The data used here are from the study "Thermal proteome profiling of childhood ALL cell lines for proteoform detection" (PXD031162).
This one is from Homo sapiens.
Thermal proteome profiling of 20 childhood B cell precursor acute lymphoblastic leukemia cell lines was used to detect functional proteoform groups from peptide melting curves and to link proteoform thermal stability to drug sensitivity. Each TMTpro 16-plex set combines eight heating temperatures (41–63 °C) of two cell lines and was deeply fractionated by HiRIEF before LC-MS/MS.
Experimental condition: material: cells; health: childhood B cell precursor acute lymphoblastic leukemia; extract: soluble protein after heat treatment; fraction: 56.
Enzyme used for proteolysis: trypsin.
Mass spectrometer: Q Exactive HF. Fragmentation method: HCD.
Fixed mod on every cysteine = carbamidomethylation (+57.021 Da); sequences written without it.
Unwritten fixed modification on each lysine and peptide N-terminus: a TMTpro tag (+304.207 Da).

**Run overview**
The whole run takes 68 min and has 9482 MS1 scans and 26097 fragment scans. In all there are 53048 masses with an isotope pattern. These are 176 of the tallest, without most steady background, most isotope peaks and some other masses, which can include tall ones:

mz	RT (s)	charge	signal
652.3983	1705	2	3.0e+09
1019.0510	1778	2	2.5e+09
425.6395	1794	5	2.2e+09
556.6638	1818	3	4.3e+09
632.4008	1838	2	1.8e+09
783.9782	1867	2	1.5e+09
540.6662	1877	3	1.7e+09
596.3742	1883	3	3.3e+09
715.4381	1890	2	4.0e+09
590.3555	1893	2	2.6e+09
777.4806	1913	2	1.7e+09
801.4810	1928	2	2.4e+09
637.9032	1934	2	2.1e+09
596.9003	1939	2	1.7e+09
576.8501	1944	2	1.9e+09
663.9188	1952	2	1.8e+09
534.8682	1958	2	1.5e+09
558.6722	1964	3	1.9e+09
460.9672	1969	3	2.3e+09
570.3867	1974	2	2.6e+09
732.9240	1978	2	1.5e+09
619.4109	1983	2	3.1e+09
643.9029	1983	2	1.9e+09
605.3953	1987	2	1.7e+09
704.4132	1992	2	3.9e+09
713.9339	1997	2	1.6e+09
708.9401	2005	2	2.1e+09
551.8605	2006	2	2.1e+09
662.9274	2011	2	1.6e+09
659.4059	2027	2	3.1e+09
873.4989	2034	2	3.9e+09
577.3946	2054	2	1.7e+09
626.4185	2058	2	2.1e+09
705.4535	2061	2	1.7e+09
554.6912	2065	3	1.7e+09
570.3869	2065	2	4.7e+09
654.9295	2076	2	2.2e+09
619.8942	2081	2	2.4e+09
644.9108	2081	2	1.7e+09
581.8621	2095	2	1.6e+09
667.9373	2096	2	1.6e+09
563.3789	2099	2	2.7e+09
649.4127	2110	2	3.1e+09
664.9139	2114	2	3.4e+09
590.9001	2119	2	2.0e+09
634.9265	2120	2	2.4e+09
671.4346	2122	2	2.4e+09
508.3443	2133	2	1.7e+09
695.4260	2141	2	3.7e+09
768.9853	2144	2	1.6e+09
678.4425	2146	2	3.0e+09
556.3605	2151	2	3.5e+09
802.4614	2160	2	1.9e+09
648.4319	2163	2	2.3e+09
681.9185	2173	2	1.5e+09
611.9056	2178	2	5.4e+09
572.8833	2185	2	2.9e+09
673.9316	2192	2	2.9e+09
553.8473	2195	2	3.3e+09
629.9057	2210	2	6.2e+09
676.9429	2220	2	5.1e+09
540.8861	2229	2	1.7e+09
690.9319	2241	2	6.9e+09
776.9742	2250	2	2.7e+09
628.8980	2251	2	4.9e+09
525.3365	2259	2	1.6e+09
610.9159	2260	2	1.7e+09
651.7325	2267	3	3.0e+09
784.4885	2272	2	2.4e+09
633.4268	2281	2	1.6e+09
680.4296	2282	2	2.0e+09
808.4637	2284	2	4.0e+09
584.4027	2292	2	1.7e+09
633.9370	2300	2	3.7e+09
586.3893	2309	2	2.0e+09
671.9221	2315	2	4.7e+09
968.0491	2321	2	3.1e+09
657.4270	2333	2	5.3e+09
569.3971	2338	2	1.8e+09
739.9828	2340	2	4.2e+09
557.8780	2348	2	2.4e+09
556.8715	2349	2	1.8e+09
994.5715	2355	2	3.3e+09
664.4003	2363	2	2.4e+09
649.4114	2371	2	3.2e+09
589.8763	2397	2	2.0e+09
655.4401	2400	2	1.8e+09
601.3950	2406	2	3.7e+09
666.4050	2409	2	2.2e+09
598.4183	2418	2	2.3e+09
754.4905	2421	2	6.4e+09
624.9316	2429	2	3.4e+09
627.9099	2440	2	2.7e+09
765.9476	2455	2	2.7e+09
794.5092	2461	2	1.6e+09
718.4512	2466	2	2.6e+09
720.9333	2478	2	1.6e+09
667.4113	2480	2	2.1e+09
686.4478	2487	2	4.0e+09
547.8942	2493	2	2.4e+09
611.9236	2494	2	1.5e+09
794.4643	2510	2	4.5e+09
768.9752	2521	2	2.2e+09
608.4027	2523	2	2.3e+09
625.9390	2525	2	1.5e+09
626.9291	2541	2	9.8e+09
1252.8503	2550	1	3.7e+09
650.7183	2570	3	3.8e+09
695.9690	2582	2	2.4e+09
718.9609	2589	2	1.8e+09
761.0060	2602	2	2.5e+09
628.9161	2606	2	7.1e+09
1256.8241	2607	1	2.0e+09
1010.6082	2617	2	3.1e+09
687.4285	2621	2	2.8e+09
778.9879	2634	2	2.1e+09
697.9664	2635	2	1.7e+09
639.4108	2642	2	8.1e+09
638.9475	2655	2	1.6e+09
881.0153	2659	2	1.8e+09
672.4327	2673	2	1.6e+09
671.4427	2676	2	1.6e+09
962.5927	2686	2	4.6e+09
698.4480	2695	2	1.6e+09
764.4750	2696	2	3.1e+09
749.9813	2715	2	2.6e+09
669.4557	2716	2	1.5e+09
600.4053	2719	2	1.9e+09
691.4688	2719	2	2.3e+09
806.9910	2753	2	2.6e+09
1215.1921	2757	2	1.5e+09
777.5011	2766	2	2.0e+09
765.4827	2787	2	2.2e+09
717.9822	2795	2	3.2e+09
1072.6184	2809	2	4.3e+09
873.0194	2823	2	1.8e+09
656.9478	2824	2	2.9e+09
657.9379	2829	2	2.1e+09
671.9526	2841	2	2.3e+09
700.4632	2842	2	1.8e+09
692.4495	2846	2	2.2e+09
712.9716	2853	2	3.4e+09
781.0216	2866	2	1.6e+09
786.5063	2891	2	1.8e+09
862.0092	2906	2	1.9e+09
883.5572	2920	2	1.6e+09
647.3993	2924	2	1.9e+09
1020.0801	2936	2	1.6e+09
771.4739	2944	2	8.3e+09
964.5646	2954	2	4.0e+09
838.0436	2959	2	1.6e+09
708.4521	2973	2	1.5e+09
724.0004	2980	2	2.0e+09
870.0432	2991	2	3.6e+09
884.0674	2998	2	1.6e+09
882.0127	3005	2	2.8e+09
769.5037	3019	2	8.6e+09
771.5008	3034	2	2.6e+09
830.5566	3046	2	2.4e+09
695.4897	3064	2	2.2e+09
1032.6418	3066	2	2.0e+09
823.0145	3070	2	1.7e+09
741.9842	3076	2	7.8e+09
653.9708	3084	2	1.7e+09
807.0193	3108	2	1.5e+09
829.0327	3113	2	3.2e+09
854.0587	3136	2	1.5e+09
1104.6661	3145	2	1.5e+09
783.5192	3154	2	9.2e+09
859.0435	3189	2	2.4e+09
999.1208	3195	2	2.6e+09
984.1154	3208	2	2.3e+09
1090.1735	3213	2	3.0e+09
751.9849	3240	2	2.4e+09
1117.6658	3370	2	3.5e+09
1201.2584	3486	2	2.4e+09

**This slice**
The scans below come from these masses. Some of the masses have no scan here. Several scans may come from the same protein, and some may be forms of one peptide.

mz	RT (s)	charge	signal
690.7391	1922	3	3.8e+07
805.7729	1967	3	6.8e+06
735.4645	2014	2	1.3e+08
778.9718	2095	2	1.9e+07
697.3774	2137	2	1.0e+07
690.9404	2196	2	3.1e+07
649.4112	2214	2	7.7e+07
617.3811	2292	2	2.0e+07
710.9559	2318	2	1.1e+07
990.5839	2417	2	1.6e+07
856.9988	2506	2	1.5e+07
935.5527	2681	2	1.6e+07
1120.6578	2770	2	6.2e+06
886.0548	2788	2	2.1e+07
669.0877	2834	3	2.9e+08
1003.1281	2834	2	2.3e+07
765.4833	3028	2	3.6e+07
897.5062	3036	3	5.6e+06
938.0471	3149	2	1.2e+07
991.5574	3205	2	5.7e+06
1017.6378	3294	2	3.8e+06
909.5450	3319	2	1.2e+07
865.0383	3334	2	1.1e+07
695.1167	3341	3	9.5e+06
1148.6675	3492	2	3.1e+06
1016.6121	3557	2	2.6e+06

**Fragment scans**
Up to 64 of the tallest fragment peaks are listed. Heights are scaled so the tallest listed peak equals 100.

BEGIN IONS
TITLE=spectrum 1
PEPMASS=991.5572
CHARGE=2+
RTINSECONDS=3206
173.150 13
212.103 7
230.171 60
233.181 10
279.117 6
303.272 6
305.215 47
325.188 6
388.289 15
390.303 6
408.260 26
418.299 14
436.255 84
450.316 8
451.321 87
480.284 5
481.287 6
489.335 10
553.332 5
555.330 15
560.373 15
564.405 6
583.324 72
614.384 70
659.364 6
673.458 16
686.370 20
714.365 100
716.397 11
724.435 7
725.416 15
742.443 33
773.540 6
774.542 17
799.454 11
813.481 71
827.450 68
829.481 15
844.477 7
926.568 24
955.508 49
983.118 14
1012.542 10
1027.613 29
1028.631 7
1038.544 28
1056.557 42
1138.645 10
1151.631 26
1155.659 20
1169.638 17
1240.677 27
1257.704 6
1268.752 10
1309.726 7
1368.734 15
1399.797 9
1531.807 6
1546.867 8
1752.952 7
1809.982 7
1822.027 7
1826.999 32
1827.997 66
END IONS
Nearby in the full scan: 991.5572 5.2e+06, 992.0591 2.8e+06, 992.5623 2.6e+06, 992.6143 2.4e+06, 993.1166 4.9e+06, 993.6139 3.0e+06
Match: MFMIQTIAQYK, probability 99%
Protein: Tyrosine-protein phosphatase non-receptor type 14 (PTPN14, Q15678)
Marked peaks: 279.117 internal-FM, 305.215 intact tag, 408.260 a1, 436.255 b1, 451.321 y1, 555.330 a2, 583.324 b2, 614.384 y2, 686.370 a3, 714.365 b3, 724.435 y3-H2O, 725.416 y3-NH3, 742.443 y3, 799.454 a4, 813.481 y4, 827.450 b4, 926.568 y5, 955.508 b5, 1027.613 y6, 1038.544 b6-H2O, 1056.557 b6, 1138.645 y7-NH3, 1151.631 b7-H2O, 1169.638 b7, 1240.677 b8, 1268.752 y8, 1368.734 b9, 1399.797 y9, 1531.807 b10, 1546.867 y10

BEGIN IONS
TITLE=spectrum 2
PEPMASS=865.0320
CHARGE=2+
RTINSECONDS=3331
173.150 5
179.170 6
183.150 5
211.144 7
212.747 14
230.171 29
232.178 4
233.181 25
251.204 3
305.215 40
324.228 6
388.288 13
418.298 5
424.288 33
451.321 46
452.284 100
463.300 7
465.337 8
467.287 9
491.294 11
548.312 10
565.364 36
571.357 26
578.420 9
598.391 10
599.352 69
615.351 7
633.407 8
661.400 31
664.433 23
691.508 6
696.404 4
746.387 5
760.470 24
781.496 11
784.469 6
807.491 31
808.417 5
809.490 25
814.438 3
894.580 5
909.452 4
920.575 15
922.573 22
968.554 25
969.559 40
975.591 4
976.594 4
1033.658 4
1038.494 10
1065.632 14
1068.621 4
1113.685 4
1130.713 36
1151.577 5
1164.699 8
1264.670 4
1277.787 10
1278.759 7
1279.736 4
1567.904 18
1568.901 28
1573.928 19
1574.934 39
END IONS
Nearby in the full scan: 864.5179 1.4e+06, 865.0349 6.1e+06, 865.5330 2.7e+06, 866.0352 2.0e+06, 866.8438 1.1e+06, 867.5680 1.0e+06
Match: FFPLIE(+14.02)VNK, probability 90%
Protein: Replication protein A 70 kDa DNA-binding subunit (RPA1, P27694)
Marked peaks: 183.150 internal-PL-CO, 211.144 internal-PL, 305.215 intact tag, 324.228 internal-PLI, 424.288 a1, 451.321 y1, 452.284 b1, 467.287 internal-PLIE(+14.02), 565.364 y2, 571.357 a2, 599.352 b2, 664.433 y3, 696.404 b3, 781.496 a4, 807.491 y4, 809.490 b4, 894.580 a5, 920.575 y5, 922.573 b5, 1033.658 y6, 1065.632 b6, 1113.685 y7-NH3, 1130.713 y7, 1164.699 b7, 1277.787 y8

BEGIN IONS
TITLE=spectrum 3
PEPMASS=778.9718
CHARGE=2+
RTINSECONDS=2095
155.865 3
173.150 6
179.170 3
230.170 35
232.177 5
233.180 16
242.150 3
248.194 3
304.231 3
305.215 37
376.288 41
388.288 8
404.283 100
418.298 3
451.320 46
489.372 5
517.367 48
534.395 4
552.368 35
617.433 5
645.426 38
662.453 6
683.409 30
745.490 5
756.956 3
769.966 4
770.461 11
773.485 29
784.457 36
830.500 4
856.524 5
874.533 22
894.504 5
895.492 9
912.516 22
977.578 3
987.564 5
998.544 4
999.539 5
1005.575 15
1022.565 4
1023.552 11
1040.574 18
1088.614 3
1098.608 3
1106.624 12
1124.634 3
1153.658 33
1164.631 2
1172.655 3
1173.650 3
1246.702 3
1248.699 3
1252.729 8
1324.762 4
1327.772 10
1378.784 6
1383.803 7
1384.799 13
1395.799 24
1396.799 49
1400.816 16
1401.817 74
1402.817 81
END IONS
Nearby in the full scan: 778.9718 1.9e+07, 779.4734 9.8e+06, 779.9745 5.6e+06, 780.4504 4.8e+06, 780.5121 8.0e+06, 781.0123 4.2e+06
Match: VLQQTMTK, probability 99%
Protein: Mitochondrial genome maintenance exonuclease 1 (MGME1, Q9BQP7)
Marked peaks: 242.150 internal-LQ, 305.215 intact tag, 376.288 a1, 404.283 b1, 451.320 y1, 489.372 a2, 517.367 b2, 552.368 y2, 617.433 a3, 645.426 b3, 683.409 y3, 745.490 a4, 769.966 p-H2O++, 770.461 p-NH3++, 773.485 b4, 784.457 y4, 856.524 b5-H2O, 874.533 b5, 894.504 y5-H2O, 895.492 y5-NH3, 912.516 y5, 977.578 a6, 987.564 b6-H2O, 1005.575 b6, 1022.565 y6-H2O, 1023.552 y6-NH3, 1040.574 y6, 1088.614 b7-H2O, 1106.624 b7, 1153.658 y7

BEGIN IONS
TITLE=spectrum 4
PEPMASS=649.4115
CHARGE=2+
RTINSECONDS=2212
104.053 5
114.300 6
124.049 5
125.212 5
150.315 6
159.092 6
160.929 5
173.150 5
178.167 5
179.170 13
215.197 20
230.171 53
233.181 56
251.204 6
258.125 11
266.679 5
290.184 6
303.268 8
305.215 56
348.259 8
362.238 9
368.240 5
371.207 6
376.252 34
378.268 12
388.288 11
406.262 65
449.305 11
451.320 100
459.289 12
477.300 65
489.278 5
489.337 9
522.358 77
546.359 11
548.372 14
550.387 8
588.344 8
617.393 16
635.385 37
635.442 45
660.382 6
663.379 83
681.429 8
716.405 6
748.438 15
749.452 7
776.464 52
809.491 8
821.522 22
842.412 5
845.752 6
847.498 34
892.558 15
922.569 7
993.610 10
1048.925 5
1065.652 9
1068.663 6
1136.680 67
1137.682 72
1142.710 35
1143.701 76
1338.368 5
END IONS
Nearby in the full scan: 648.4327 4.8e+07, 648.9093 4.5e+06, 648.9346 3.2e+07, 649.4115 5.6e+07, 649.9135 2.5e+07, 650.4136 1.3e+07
Match: ALGAMVK, probability 99%
Protein: Stalled ribosome sensor GCN1 (GCN1, Q92616)
Marked peaks: 104.053 M immonium, 305.215 intact tag, 348.259 a1, 376.252 b1, 451.320 y1, 489.337 b2, 546.359 b3, 550.387 y2, 617.393 b4, 681.429 y3, 748.438 b5, 809.491 y5, 847.498 b6, 922.569 y6

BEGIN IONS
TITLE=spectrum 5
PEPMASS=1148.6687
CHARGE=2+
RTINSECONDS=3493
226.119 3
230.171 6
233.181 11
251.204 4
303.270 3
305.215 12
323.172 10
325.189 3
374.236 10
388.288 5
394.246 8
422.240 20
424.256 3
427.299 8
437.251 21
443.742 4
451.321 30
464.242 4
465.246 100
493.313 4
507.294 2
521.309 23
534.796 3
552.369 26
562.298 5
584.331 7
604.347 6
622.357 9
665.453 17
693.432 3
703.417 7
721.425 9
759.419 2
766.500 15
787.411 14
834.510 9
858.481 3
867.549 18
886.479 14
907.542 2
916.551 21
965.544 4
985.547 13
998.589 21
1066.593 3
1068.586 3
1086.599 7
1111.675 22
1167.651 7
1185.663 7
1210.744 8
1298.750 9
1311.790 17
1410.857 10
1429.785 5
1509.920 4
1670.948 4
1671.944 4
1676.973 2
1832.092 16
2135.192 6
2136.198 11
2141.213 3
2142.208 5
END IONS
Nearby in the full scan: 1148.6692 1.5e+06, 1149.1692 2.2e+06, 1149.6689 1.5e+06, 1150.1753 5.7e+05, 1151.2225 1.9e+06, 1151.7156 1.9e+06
Match: CPPQVVTVLMTTLTK, probability 99%
Protein: AP-5 complex subunit zeta-1 (AP5Z1, O43299)
Marked peaks: 226.119 internal-PQ, 305.215 intact tag, 323.172 internal-PPQ, 325.189 internal-PQV, 422.240 internal-PPQV, 424.256 internal-PQVV, 437.251 a1, 451.321 y1, 465.246 b1, 521.309 internal-PPQVV, 552.369 y2, 562.298 b2, 622.357 internal-PPQVVT, 665.453 y3, 759.419 a4, 766.500 y4, 787.411 b4, 858.481 a5, 867.549 y5, 886.479 b5, 907.542 y14-H2O++, 916.551 y14++, 985.547 b6, 998.589 y6, 1068.586 b7-H2O, 1086.599 b7, 1111.675 y7, 1167.651 b8-H2O, 1185.663 b8, 1210.744 y8, 1298.750 b9, 1311.790 y9, 1410.857 y10, 1429.785 b10, 1509.920 y11, 1832.092 y14

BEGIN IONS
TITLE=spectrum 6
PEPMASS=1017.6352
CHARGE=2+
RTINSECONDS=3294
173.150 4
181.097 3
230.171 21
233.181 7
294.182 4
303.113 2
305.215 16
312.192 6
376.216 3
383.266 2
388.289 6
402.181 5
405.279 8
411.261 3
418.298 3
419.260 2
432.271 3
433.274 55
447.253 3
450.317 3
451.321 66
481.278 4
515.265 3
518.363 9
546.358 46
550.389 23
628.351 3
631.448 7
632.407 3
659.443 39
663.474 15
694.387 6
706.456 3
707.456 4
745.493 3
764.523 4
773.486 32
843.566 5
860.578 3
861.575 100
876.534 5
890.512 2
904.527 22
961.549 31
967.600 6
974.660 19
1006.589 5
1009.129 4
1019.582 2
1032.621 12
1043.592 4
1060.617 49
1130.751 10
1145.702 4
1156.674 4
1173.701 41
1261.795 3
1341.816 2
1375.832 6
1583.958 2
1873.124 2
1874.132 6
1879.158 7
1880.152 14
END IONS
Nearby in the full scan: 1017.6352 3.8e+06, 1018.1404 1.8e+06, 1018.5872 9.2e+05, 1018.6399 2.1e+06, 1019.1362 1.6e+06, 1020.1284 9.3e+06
Match: QLINMGVIPTLVK, probability 99%
Protein: Rap1 GTPase-GDP dissociation stimulator 1 (RAP1GDS1, P52306)
Marked peaks: 294.182 internal-IPT-H2O, 303.113 internal-NMG, 305.215 intact tag, 312.192 internal-IPT, 402.181 internal-NMGV, 405.279 a1, 411.261 internal-VIPT, 433.274 b1, 451.321 y1, 518.363 a2, 546.358 b2, 550.389 y2, 631.448 a3, 659.443 b3, 663.474 y3, 745.493 a4, 764.523 y4, 773.486 b4, 843.566 y5-H2O, 861.575 y5, 876.534 a5, 904.527 b5, 961.549 b6, 974.660 y6, 1009.129 p-NH3++, 1032.621 a7, 1043.592 b7-NH3, 1060.617 b7, 1130.751 y8, 1145.702 a8, 1156.674 b8-NH3, 1173.701 b8, 1261.795 y9, 1375.832 y10, 1583.958 b12

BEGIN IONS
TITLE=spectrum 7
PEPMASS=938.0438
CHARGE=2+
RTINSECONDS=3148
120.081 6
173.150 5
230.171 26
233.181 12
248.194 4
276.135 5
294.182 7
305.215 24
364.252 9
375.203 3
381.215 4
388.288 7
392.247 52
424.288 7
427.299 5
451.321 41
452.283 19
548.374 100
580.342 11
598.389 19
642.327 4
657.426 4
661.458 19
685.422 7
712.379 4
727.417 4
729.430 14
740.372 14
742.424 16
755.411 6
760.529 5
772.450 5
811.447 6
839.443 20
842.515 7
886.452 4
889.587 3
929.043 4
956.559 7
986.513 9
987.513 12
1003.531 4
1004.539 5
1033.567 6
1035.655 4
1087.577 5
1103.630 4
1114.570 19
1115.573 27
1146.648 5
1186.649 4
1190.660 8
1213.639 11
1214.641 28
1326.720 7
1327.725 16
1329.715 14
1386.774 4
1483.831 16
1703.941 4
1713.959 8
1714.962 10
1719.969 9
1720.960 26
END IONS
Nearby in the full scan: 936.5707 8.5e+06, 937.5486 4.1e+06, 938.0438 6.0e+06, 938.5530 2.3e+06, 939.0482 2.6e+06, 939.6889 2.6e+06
Match: SPPVSFNLMFK, probability 99%
Protein: Glycine--tRNA ligase (GARS1, P41250)
Marked peaks: 120.081 F immonium, 294.182 internal-PPV, 305.215 intact tag, 364.252 a1, 375.203 internal-FNL, 381.215 internal-PPVS, 392.247 b1, 451.321 y1, 598.389 y2, 642.327 internal-PPVSFN, 657.426 a4, 685.422 b4, 729.430 y3, 742.424 y10++, 772.450 b5, 842.515 y4, 929.043 p-H2O++, 956.559 y5, 1033.567 b7, 1103.630 y6, 1146.648 b8, 1190.660 y7, 1386.774 y9, 1483.831 y10

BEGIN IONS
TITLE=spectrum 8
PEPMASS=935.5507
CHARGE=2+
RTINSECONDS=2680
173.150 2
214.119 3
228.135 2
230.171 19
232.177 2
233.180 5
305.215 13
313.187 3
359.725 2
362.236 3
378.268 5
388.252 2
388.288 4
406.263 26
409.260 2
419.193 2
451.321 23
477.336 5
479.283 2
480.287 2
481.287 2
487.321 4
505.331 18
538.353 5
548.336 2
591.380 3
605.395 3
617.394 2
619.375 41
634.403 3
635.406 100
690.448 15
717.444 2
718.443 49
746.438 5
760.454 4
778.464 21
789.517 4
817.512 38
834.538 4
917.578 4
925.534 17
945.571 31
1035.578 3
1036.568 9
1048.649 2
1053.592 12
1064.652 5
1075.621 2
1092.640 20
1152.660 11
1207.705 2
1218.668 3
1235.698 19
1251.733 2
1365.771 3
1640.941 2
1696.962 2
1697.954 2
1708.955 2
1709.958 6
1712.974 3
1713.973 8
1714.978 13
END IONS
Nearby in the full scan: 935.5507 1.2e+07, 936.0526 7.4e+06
Match: TVNVVQFE(+14.02)PSK, probability 90%
Protein: Glycine--tRNA ligase (GARS1, P41250)
Marked peaks: 214.119 internal-VN, 228.135 internal-VQ, 305.215 intact tag, 313.187 internal-VNV, 378.268 a1, 406.263 b1, 419.193 internal-QFE(+14.02), 451.321 y1, 477.336 a2, 487.321 b2-H2O, 505.331 b2, 538.353 y2, 591.380 a3, 617.394 y3-H2O, 619.375 b3, 635.406 y3, 690.448 a4, 718.443 b4, 760.454 y4-H2O, 778.464 y4, 789.517 a5, 817.512 b5, 917.578 a6, 925.534 y5, 945.571 b6, 1035.578 y6-H2O, 1036.568 y6-NH3, 1053.592 y6, 1075.621 b7-NH3, 1092.640 b7, 1152.660 y7, 1207.705 a8, 1218.668 b8-NH3, 1235.698 b8, 1251.733 y8, 1365.771 y9

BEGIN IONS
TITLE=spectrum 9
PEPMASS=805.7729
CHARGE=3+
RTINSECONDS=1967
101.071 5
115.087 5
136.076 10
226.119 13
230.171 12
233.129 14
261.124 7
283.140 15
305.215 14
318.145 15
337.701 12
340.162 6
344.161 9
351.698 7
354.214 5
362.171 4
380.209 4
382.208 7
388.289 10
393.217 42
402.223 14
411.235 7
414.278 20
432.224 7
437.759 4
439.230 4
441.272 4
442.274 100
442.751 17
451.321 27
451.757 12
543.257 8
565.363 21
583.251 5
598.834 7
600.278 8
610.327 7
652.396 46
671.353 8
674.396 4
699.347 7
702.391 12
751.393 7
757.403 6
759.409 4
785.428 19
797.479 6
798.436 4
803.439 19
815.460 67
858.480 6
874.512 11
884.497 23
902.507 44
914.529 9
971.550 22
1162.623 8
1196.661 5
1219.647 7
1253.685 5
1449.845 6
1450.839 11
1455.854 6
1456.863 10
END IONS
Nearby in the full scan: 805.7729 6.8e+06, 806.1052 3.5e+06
Match: HPYTVPYGPQGVYSNK, probability 99%
Protein: Tyrosine-protein phosphatase non-receptor type 14 (PTPN14, Q15678)
Marked peaks: 101.071 Q immonium, 136.076 Y immonium, 226.119 internal-PQ, 233.129 internal-PY-CO, 261.124 internal-PY, 283.140 internal-GPQ, 305.215 intact tag, 318.145 internal-PYG, 340.162 internal-GPQG, 344.161 internal-PYT-H2O, 351.698 b3++, 362.171 internal-PYT, 382.208 internal-PQGV, 393.217 b4-H2O++, 402.223 b4++, 414.278 a1, 442.274 b1, 442.751 b5-H2O++, 451.321 y1, 451.757 b5++, 543.257 internal-PYGPQ, 565.363 y2, 598.834 y8++, 600.278 internal-PYGPQG, 610.327 b8++, 652.396 y3, 674.396 a3, 702.391 b3, 751.393 b11++, 757.403 y11++, 785.428 b4-H2O, 798.436 y4-NH3, 803.439 b4, 815.460 y4, 874.512 a5, 884.497 b5-H2O, 902.507 b5, 914.529 y5, 971.550 y6, 1162.623 b7, 1196.661 y8, 1219.647 b8, 1253.685 y9

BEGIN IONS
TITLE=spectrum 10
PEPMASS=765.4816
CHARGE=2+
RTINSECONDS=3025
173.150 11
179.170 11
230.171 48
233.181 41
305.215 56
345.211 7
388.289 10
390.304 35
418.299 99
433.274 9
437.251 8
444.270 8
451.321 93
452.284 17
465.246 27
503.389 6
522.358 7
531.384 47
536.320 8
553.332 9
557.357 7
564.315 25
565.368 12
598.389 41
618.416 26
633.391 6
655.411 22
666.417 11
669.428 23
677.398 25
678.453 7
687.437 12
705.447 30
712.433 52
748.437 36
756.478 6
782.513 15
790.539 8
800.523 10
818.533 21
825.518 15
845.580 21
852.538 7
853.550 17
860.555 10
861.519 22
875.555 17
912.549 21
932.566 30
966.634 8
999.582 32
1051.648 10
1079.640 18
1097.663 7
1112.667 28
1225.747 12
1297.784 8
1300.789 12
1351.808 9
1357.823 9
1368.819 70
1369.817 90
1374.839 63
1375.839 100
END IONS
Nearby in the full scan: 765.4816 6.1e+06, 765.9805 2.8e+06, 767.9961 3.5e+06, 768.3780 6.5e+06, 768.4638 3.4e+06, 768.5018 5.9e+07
Match: LLSSLGGFK, probability 99%
Protein: Stalled ribosome sensor GCN1 (GCN1, Q92616)
Marked peaks: 305.215 intact tag, 390.304 a1, 418.299 b1, 451.321 y1, 503.389 a2, 531.384 b2, 598.389 y2, 618.416 b3, 655.411 y3, 687.437 b4-H2O, 705.447 b4, 712.433 y4, 756.478 p-H2O++, 790.539 a5, 800.523 b5-H2O, 818.533 b5, 825.518 y5, 875.555 b6, 912.549 y6, 999.582 y7, 1051.648 a8, 1079.640 b8, 1112.667 y8

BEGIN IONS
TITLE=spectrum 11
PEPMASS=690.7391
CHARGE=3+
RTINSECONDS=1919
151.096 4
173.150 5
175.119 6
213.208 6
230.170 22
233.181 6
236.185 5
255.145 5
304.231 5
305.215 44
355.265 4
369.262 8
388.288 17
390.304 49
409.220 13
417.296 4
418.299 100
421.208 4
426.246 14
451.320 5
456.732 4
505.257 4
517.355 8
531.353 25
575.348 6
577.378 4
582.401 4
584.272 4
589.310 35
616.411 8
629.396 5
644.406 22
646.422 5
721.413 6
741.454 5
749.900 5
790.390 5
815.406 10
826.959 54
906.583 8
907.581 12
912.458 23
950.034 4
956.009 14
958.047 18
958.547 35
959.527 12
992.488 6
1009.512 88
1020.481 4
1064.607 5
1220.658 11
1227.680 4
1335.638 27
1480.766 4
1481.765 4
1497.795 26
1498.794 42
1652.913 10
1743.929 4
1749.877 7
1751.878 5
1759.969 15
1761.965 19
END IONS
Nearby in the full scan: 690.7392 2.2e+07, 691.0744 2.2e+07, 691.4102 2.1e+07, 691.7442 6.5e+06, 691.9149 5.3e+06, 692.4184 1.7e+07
Match: IPNKPPPEYPGPR, probability 99%
Protein: Tyrosine-protein phosphatase non-receptor type 14 (PTPN14, Q15678)
Marked peaks: 175.119 y1, 255.145 y2-NH3, 305.215 intact tag, 390.304 a1, 409.220 y4-NH3, 418.299 b1, 421.208 internal-PPPE, 426.246 y4, 456.732 y8++, 505.257 y9++, 531.353 b4++, 584.272 internal-PPPEY, 589.310 y5, 629.396 b3, 644.406 internal-PNK, 721.413 y10++, 741.454 b8++, 815.406 y7, 826.959 y12++, 912.458 y8, 992.488 y9-NH3, 1009.512 y9, 1652.913 y12

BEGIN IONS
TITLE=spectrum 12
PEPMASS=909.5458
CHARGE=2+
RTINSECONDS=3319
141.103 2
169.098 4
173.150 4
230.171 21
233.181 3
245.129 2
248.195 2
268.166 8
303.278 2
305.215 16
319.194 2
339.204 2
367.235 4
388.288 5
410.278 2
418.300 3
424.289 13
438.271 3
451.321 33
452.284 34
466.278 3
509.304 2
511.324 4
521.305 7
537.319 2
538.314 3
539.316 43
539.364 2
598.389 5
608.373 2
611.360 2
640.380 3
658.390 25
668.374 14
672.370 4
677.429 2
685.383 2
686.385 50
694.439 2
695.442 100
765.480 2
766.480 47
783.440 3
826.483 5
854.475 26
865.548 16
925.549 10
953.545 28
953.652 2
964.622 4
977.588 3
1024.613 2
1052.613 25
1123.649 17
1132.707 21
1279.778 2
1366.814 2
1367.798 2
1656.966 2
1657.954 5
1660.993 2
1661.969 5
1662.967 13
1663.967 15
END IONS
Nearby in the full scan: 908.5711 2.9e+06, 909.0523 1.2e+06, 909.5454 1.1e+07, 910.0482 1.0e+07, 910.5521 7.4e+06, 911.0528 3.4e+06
Match: FSFPAVVAPFK, probability 99%
Protein: Glycine--tRNA ligase (GARS1, P41250)
Marked peaks: 141.103 internal-PA-CO, 169.098 internal-PA, 245.129 internal-FP, 268.166 internal-PAV, 305.215 intact tag, 367.235 internal-PAVV, 424.289 a1, 438.271 internal-PAVVA, 451.321 y1, 452.284 b1, 511.324 a2, 521.305 b2-H2O, 539.316 b2, 598.389 y2, 658.390 a3, 668.374 b3-H2O, 677.429 y3-H2O, 686.385 b3, 695.442 y3, 766.480 y4, 783.440 b4, 826.483 a5, 854.475 b5, 865.548 y5, 925.549 a6, 953.545 b6, 964.622 y6, 1024.613 a7, 1052.613 b7, 1123.649 b8, 1132.707 y8, 1279.778 y9, 1366.814 y10

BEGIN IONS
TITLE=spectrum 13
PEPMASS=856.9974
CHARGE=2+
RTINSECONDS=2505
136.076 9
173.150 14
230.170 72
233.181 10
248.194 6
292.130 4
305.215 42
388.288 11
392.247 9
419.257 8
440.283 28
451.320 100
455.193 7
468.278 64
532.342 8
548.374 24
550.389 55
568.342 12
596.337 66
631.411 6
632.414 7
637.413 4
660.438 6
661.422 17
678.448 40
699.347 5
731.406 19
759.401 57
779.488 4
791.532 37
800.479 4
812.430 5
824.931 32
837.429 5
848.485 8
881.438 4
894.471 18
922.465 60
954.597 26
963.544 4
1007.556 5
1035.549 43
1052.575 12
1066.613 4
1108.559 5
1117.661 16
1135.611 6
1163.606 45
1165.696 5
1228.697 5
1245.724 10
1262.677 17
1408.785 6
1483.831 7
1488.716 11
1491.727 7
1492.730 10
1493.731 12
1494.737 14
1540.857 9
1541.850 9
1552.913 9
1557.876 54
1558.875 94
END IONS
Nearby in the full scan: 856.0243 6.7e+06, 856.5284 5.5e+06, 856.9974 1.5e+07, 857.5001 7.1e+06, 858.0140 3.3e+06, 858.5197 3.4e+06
Match: YQYYLQVK, probability 99%
Protein: Tyrosine-protein phosphatase non-receptor type 14 (PTPN14, Q15678)
Marked peaks: 136.076 Y immonium, 292.130 internal-QY, 305.215 intact tag, 440.283 a1, 451.320 y1, 455.193 internal-QYY, 468.278 b1, 550.389 y2, 568.342 a2, 596.337 b2, 660.438 y3-H2O, 661.422 y3-NH3, 678.448 y3, 731.406 a3, 759.401 b3, 791.532 y4, 848.485 p-NH3++, 894.471 a4, 922.465 b4, 954.597 y5, 1007.556 a5, 1035.549 b5, 1117.661 y6, 1135.611 a6, 1163.606 b6, 1228.697 y7-NH3, 1245.724 y7, 1262.677 b7

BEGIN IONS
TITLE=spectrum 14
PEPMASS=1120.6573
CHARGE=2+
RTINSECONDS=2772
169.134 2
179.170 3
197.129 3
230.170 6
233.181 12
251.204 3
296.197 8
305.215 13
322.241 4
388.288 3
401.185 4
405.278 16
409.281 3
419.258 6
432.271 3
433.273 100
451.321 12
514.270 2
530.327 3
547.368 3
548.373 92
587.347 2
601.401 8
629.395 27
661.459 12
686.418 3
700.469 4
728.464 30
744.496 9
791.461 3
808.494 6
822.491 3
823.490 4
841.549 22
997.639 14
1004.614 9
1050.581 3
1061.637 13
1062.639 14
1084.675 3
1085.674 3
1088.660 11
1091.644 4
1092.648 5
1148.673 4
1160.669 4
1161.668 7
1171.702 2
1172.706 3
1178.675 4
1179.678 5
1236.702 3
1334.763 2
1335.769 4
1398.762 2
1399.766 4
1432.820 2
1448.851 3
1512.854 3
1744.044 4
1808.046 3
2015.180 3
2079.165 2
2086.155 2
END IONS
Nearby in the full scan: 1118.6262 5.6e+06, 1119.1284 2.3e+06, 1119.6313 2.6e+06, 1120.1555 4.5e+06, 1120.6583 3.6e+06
Match: QPVVIYSSPGVM(+15.99)LPK with an M+1 precursor, probability 99%
Protein: Carnitine O-acetyltransferase (CRAT, P43155)
Marked peaks: 169.134 internal-PV-CO, 197.129 internal-PV, 296.197 internal-PVV, 305.215 intact tag, 401.185 internal-PGVM(+15.99), 405.278 a1, 409.281 internal-PVVI, 433.273 b1, 451.321 y1, 514.270 internal-PGVM(+15.99)L, 530.327 b2, 548.373 y2, 601.401 a3, 629.395 b3, 661.459 y3, 700.469 a4, 728.464 b4, 744.496 y4-CH4SO, 791.461 y4-NH3, 808.494 y4, 841.549 b5, 997.639 y7-CH4SO, 1004.614 b6, 1061.637 y7, 1062.639 y7 13C, 1084.675 y8-CH4SO, 1085.674 y8-CH4SO 13C, 1091.644 b7, 1092.648 b7 13C, 1148.673 y8, 1160.669 b8-H2O, 1161.668 b8-H2O 13C, 1171.702 y9-CH4SO, 1172.706 y9-CH4SO 13C, 1178.675 b8, 1179.678 b8 13C, 1334.763 y10-CH4SO, 1335.769 y10-CH4SO 13C, 1398.762 y10, 1399.766 y10 13C

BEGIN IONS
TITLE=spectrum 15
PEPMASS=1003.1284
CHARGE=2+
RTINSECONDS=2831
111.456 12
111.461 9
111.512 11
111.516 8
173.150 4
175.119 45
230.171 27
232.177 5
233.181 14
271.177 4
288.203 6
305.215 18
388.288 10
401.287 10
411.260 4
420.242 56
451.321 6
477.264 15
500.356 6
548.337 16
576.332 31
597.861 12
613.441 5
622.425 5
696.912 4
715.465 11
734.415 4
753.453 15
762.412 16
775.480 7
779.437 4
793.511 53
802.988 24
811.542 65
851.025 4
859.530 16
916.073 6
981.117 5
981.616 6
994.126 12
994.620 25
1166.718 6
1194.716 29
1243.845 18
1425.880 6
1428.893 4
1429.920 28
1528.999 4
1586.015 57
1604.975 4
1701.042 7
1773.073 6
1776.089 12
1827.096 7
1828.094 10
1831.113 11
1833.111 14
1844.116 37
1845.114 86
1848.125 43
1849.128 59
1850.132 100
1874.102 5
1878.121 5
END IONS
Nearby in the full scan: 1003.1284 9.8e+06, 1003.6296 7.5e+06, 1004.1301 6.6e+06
Match: DGVWKPTLVILR, probability 99%
Protein: Actin-related protein 2/3 complex subunit 1A (ARPC1A, Q92747)
Marked peaks: 175.119 y1, 271.177 y2-NH3, 288.203 y2, 305.215 intact tag, 401.287 y3, 411.260 internal-PTLV, 420.242 b1, 477.264 b2, 500.356 y4, 548.337 a3, 576.332 b3, 613.441 y5, 622.425 y8++, 696.912 b7++, 715.465 y9++, 734.415 a4, 753.453 b8++, 762.412 b4, 775.480 internal-GVWK, 793.511 y11++, 802.988 b9++, 811.542 y7, 859.530 b10++, 916.073 b11++, 994.126 p-H2O++, 994.620 p-NH3++, 1166.718 a5, 1194.716 b5, 1243.845 y8, 1429.920 y9, 1528.999 y10, 1586.015 y11, 1604.975 b9

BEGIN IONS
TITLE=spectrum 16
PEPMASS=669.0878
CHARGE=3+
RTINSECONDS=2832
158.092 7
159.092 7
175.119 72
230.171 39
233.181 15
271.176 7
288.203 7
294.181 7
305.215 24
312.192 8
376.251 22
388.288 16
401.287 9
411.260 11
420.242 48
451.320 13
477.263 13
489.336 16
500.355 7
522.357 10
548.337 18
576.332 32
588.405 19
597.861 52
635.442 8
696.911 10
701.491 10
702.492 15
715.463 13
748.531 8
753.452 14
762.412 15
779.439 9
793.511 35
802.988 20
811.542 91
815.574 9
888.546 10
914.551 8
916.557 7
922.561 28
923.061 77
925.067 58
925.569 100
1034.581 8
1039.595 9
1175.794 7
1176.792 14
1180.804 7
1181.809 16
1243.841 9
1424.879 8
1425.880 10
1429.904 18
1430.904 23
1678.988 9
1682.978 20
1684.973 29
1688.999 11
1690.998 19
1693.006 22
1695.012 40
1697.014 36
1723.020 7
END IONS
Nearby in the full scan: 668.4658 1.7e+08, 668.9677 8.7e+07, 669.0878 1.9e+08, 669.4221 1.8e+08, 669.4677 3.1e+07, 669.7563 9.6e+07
Same neutral mass as scan 15, in a different charge state and at about the same time. Recurring here: scan 15's y1, y2, y3, y4, y7, y8, y9++ and y11++.
Match: DGVWKPTLVILR, probability 99%
Protein: Actin-related protein 2/3 complex subunit 1A (ARPC1A, Q92747)
Marked peaks: 158.092 y1-NH3, 159.092 W immonium, 175.119 y1, 271.176 y2-NH3, 288.203 y2, 294.181 internal-PTL-H2O, 305.215 intact tag, 312.192 internal-PTL, 401.287 y3, 411.260 internal-PTLV, 420.242 b1, 477.263 b2, 500.355 y4, 548.337 a3, 576.332 b3, 597.861 b5++, 696.911 b7++, 715.463 y9++, 753.452 b8++, 762.412 b4, 793.511 y11++, 802.988 b9++, 811.542 y7, 1243.841 y8

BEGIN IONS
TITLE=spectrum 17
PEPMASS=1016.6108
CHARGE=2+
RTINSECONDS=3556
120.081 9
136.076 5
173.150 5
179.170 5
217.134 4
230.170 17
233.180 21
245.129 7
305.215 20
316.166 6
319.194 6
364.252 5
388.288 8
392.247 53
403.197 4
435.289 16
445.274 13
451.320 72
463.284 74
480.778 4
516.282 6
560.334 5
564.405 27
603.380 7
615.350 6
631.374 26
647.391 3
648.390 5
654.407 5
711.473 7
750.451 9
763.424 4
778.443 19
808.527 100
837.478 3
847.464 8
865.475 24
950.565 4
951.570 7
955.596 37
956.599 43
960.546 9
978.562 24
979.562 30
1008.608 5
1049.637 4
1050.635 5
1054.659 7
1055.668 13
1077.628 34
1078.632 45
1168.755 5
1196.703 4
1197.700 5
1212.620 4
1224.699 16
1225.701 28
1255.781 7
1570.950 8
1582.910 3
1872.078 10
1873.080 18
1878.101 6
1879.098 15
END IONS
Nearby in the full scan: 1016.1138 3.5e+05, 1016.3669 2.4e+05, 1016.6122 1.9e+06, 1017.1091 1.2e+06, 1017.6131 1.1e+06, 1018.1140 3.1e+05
Match: SAPAFSLVFPFLK, probability 99%
Protein: Stalled ribosome sensor GCN1 (GCN1, Q92616)
Marked peaks: 120.081 F immonium, 217.134 internal-FP-CO, 245.129 internal-FP, 305.215 intact tag, 316.166 internal-PAF, 364.252 a1, 392.247 b1, 403.197 internal-PAFS, 435.289 a2, 445.274 b2-H2O, 451.320 y1, 463.284 b2, 516.282 internal-PAFSL, 560.334 b3, 564.405 y2, 603.380 a4, 615.350 internal-PAFSLV, 631.374 b4, 711.473 y3, 750.451 a5, 778.443 b5, 808.527 y4, 837.478 a6, 847.464 b6-H2O, 865.475 b6, 950.565 a7, 955.596 y5, 956.599 y5 13C, 960.546 b7-H2O, 978.562 b7, 1049.637 a8, 1054.659 y6, 1077.628 b8, 1078.632 b8 13C, 1196.703 a9, 1197.700 a9 13C, 1224.699 b9

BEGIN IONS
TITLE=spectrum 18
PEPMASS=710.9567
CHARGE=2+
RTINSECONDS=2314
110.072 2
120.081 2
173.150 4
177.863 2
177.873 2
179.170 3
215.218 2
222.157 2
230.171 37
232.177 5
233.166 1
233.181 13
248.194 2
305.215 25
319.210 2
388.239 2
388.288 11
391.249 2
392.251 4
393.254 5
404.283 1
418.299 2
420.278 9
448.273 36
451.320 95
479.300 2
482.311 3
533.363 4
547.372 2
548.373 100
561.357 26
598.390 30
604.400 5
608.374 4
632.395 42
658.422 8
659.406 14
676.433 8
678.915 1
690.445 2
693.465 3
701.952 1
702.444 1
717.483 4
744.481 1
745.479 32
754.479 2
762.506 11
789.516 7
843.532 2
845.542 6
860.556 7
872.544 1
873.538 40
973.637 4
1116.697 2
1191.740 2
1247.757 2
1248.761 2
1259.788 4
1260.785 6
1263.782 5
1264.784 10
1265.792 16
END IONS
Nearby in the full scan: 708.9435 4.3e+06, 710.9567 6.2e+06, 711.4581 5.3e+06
Match: E(+14.02)LALQPK, probability 90%
Protein: Glycine--tRNA ligase (GARS1, P41250)
Marked peaks: 305.215 intact tag, 420.278 a1, 448.273 b1, 451.320 y1, 533.363 a2, 548.373 y2, 561.357 b2, 604.400 a3, 632.395 b3, 658.422 y3-H2O, 659.406 y3-NH3, 676.433 y3, 701.952 p-H2O++, 702.444 p-NH3++, 717.483 a4, 745.479 b4, 789.516 y4, 843.532 y5-NH3, 845.542 a5, 860.556 y5, 873.538 b5, 973.637 y6

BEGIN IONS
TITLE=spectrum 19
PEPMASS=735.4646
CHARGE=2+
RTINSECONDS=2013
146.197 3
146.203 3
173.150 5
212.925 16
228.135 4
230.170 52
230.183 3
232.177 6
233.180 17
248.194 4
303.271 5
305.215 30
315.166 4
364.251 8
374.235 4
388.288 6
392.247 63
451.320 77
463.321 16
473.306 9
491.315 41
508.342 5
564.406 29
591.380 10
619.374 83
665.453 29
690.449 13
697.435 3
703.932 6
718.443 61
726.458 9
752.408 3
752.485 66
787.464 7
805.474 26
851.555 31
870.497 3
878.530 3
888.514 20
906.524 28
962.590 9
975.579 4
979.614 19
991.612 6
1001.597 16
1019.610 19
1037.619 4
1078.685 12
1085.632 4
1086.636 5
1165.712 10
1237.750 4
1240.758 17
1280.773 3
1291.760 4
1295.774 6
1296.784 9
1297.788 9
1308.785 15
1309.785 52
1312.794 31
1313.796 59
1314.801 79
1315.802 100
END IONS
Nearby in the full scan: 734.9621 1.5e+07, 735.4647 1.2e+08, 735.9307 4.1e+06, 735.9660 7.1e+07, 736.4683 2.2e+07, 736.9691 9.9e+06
Match: SVQVSTLK, probability 99%
Protein: Actin-related protein 2/3 complex subunit 1A (ARPC1A, Q92747)
Marked peaks: 228.135 internal-VQ, 305.215 intact tag, 315.166 internal-QVS, 364.251 a1, 392.247 b1, 451.320 y1, 463.321 a2, 473.306 b2-H2O, 491.315 b2, 564.406 y2, 591.380 a3, 619.374 b3, 665.453 y3, 690.449 a4, 718.443 b4, 726.458 p-H2O++, 752.485 y4, 787.464 b5-H2O, 805.474 b5, 851.555 y5, 878.530 a6, 888.514 b6-H2O, 906.524 b6, 962.590 y6-NH3, 979.614 y6, 991.612 a7, 1001.597 b7-H2O, 1019.610 b7, 1078.685 y7

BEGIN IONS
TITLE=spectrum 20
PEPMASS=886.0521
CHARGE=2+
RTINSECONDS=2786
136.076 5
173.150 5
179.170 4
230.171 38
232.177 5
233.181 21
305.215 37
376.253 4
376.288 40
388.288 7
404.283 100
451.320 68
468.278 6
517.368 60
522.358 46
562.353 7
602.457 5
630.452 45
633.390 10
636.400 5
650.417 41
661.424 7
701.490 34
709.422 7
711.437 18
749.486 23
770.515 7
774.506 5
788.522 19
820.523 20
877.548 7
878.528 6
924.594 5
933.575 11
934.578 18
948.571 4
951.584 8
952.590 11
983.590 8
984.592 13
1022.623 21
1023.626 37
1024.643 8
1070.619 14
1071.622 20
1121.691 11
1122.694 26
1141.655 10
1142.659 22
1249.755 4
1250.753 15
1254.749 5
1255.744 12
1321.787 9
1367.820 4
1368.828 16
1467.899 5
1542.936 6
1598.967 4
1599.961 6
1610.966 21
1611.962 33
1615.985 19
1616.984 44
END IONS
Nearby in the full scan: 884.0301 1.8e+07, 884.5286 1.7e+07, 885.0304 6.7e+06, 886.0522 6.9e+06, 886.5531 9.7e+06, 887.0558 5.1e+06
Match: VLLASYAVQAK, probability 99%
Protein: Radixin (RDX, P35241) (or a close relative)
Marked peaks: 136.076 Y immonium, 305.215 intact tag, 376.288 a1, 404.283 b1, 451.320 y1, 517.368 b2, 522.358 y2, 602.457 a3, 630.452 b3, 633.390 y3-NH3, 650.417 y3, 701.490 b4, 749.486 y4, 770.515 b5-H2O, 788.522 b5, 820.523 y5, 877.548 p-NH3++, 933.575 b6-H2O, 951.584 b6, 983.590 y6, 1022.623 b7, 1070.619 y7, 1121.691 b8, 1141.655 y8, 1249.755 b9, 1254.749 y9, 1367.820 y10

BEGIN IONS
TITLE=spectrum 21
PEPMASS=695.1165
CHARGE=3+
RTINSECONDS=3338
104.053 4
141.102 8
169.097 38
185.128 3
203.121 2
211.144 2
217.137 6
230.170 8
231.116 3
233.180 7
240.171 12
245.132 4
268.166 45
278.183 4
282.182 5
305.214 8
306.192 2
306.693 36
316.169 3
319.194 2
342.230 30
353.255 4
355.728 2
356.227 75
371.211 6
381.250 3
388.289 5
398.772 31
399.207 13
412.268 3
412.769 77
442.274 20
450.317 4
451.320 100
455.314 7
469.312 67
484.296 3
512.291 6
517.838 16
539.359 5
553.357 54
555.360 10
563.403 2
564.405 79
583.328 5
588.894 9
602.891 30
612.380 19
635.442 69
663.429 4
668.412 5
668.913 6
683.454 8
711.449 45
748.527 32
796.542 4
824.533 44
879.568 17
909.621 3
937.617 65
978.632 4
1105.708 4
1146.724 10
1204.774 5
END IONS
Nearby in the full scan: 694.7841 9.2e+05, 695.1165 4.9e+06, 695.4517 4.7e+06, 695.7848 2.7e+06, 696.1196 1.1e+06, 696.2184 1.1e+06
Match: HLGVILPAVMLALK, probability 99%
Protein: Stalled ribosome sensor GCN1 (GCN1, Q92616)
Marked peaks: 104.053 M immonium, 141.102 internal-PA-CO, 169.097 internal-PA, 185.128 internal-LA, 203.121 internal-VM-CO, 211.144 internal-LP, 217.137 internal-ML-CO, 231.116 internal-VM, 245.132 internal-ML, 268.166 internal-PAV, 278.183 b2++, 282.182 internal-LPA, 305.214 intact tag, 306.693 b3++, 316.169 internal-MLA, 356.227 b4++, 381.250 internal-LPAV, 399.207 internal-PAVM, 412.769 b5++, 442.274 b1, 451.320 y1, 469.312 b6++, 512.291 internal-PAVML, 517.838 b7++, 553.357 b8++, 555.360 b2, 564.405 y2, 583.328 internal-PAVMLA, 602.891 b9++, 612.380 b3, 635.442 y3, 668.412 b10++, 668.913 b10++ 13C, 683.454 a4, 711.449 b4, 748.527 y4, 796.542 a5, 824.533 b5, 879.568 y5, 909.621 a6, 937.617 b6, 978.632 y6, 1105.708 b8, 1146.724 y8, 1204.774 b9

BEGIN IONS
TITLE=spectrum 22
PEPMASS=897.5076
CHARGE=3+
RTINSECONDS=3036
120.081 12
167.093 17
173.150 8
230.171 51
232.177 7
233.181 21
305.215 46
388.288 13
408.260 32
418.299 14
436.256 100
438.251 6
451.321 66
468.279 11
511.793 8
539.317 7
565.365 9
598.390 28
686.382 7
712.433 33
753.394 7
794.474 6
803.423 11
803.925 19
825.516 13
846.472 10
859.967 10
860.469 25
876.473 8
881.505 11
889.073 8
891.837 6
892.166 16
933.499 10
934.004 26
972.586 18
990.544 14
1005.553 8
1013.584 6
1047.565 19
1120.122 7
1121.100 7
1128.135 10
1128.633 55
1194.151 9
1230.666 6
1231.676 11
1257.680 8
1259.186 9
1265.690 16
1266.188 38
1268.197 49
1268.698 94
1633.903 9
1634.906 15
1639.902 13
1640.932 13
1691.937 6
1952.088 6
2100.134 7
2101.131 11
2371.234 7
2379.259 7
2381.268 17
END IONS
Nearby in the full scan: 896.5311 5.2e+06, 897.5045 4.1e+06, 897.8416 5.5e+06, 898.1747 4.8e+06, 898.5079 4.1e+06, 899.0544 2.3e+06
Match: MPGYLRPETAQGIFLNFK, probability 99%
Protein: Glycine--tRNA ligase (GARS1, P41250)
Marked peaks: 120.081 F immonium, 305.215 intact tag, 408.260 a1, 436.256 b1, 451.321 y1, 511.793 b6++, 598.390 y2, 712.433 y3, 753.394 b4, 803.423 b12++, 803.925 b12++ 13C, 825.516 y4, 859.967 b13++, 891.837 p-NH3+++, 892.166 p-NH3+++ 13C, 933.499 b14++, 972.586 y5, 1005.553 b6-NH3, 1128.135 y17++, 1230.666 b8-H2O

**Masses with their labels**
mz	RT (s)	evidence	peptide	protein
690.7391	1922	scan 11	IPNKPPPEYPGPR	PTPN14
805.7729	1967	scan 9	HPYTVPYGPQGVYSNK	PTPN14
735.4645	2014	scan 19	SVQVSTLK	ARPC1A
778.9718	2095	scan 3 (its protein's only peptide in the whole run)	VLQQTMTK	MGME1 (rests on one peptide)
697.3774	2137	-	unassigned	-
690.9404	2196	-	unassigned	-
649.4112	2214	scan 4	ALGAMVK	GCN1
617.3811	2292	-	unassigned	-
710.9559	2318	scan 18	E(+14.02)LALQPK	GARS1
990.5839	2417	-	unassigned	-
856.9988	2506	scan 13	YQYYLQVK	PTPN14
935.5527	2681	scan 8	TVNVVQFE(+14.02)PSK	GARS1
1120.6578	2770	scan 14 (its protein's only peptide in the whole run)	QPVVIYSSPGVM(+15.99)LPK with an M+1 precursor	CRAT (rests on one peptide)
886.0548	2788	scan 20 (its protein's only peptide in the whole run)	VLLASYAVQAK	RDX (or a close relative) (rests on one peptide)
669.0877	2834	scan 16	DGVWKPTLVILR	ARPC1A
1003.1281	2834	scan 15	DGVWKPTLVILR	ARPC1A
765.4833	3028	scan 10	LLSSLGGFK	GCN1
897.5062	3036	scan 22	MPGYLRPETAQGIFLNFK	GARS1
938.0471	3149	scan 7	SPPVSFNLMFK	GARS1
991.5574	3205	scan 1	MFMIQTIAQYK	PTPN14
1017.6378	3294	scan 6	QLINMGVIPTLVK	RAP1GDS1
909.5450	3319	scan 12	FSFPAVVAPFK	GARS1
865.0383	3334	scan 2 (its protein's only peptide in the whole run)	FFPLIE(+14.02)VNK	RPA1 (rests on one peptide)
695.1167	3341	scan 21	HLGVILPAVMLALK	GCN1
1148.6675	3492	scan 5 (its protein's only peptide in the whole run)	CPPQVVTVLMTTLTK	AP5Z1 (rests on one peptide)
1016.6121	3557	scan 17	SAPAFSLVFPFLK	GCN1

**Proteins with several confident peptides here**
- Scans 1, 9, 11 and 13: 4 peptides of Tyrosine-protein phosphatase non-receptor type 14 (PTPN14, Q15678). These scans cover residues 116-123, 494-509, 744-756 and 1161-1171 of its 1187 residues.
- Scans 4, 10, 17 and 21: 4 peptides of Stalled ribosome sensor GCN1 (GCN1, Q92616). These scans cover residues 591-599, 974-986, 1680-1686 and 2108-2121 of its 2671 residues.
- Scans 7, 8, 12, 18 and 22: 5 peptides of Glycine--tRNA ligase (GARS1, P41250). These scans cover residues 109-115, 273-283, 292-309, 491-501 and 605-615 of its 739 residues.
- Scans 15, 16 and 19: 2 peptides of Actin-related protein 2/3 complex subunit 1A (ARPC1A, Q92747). These scans cover residues 83-94 and 236-243 of its 370 residues.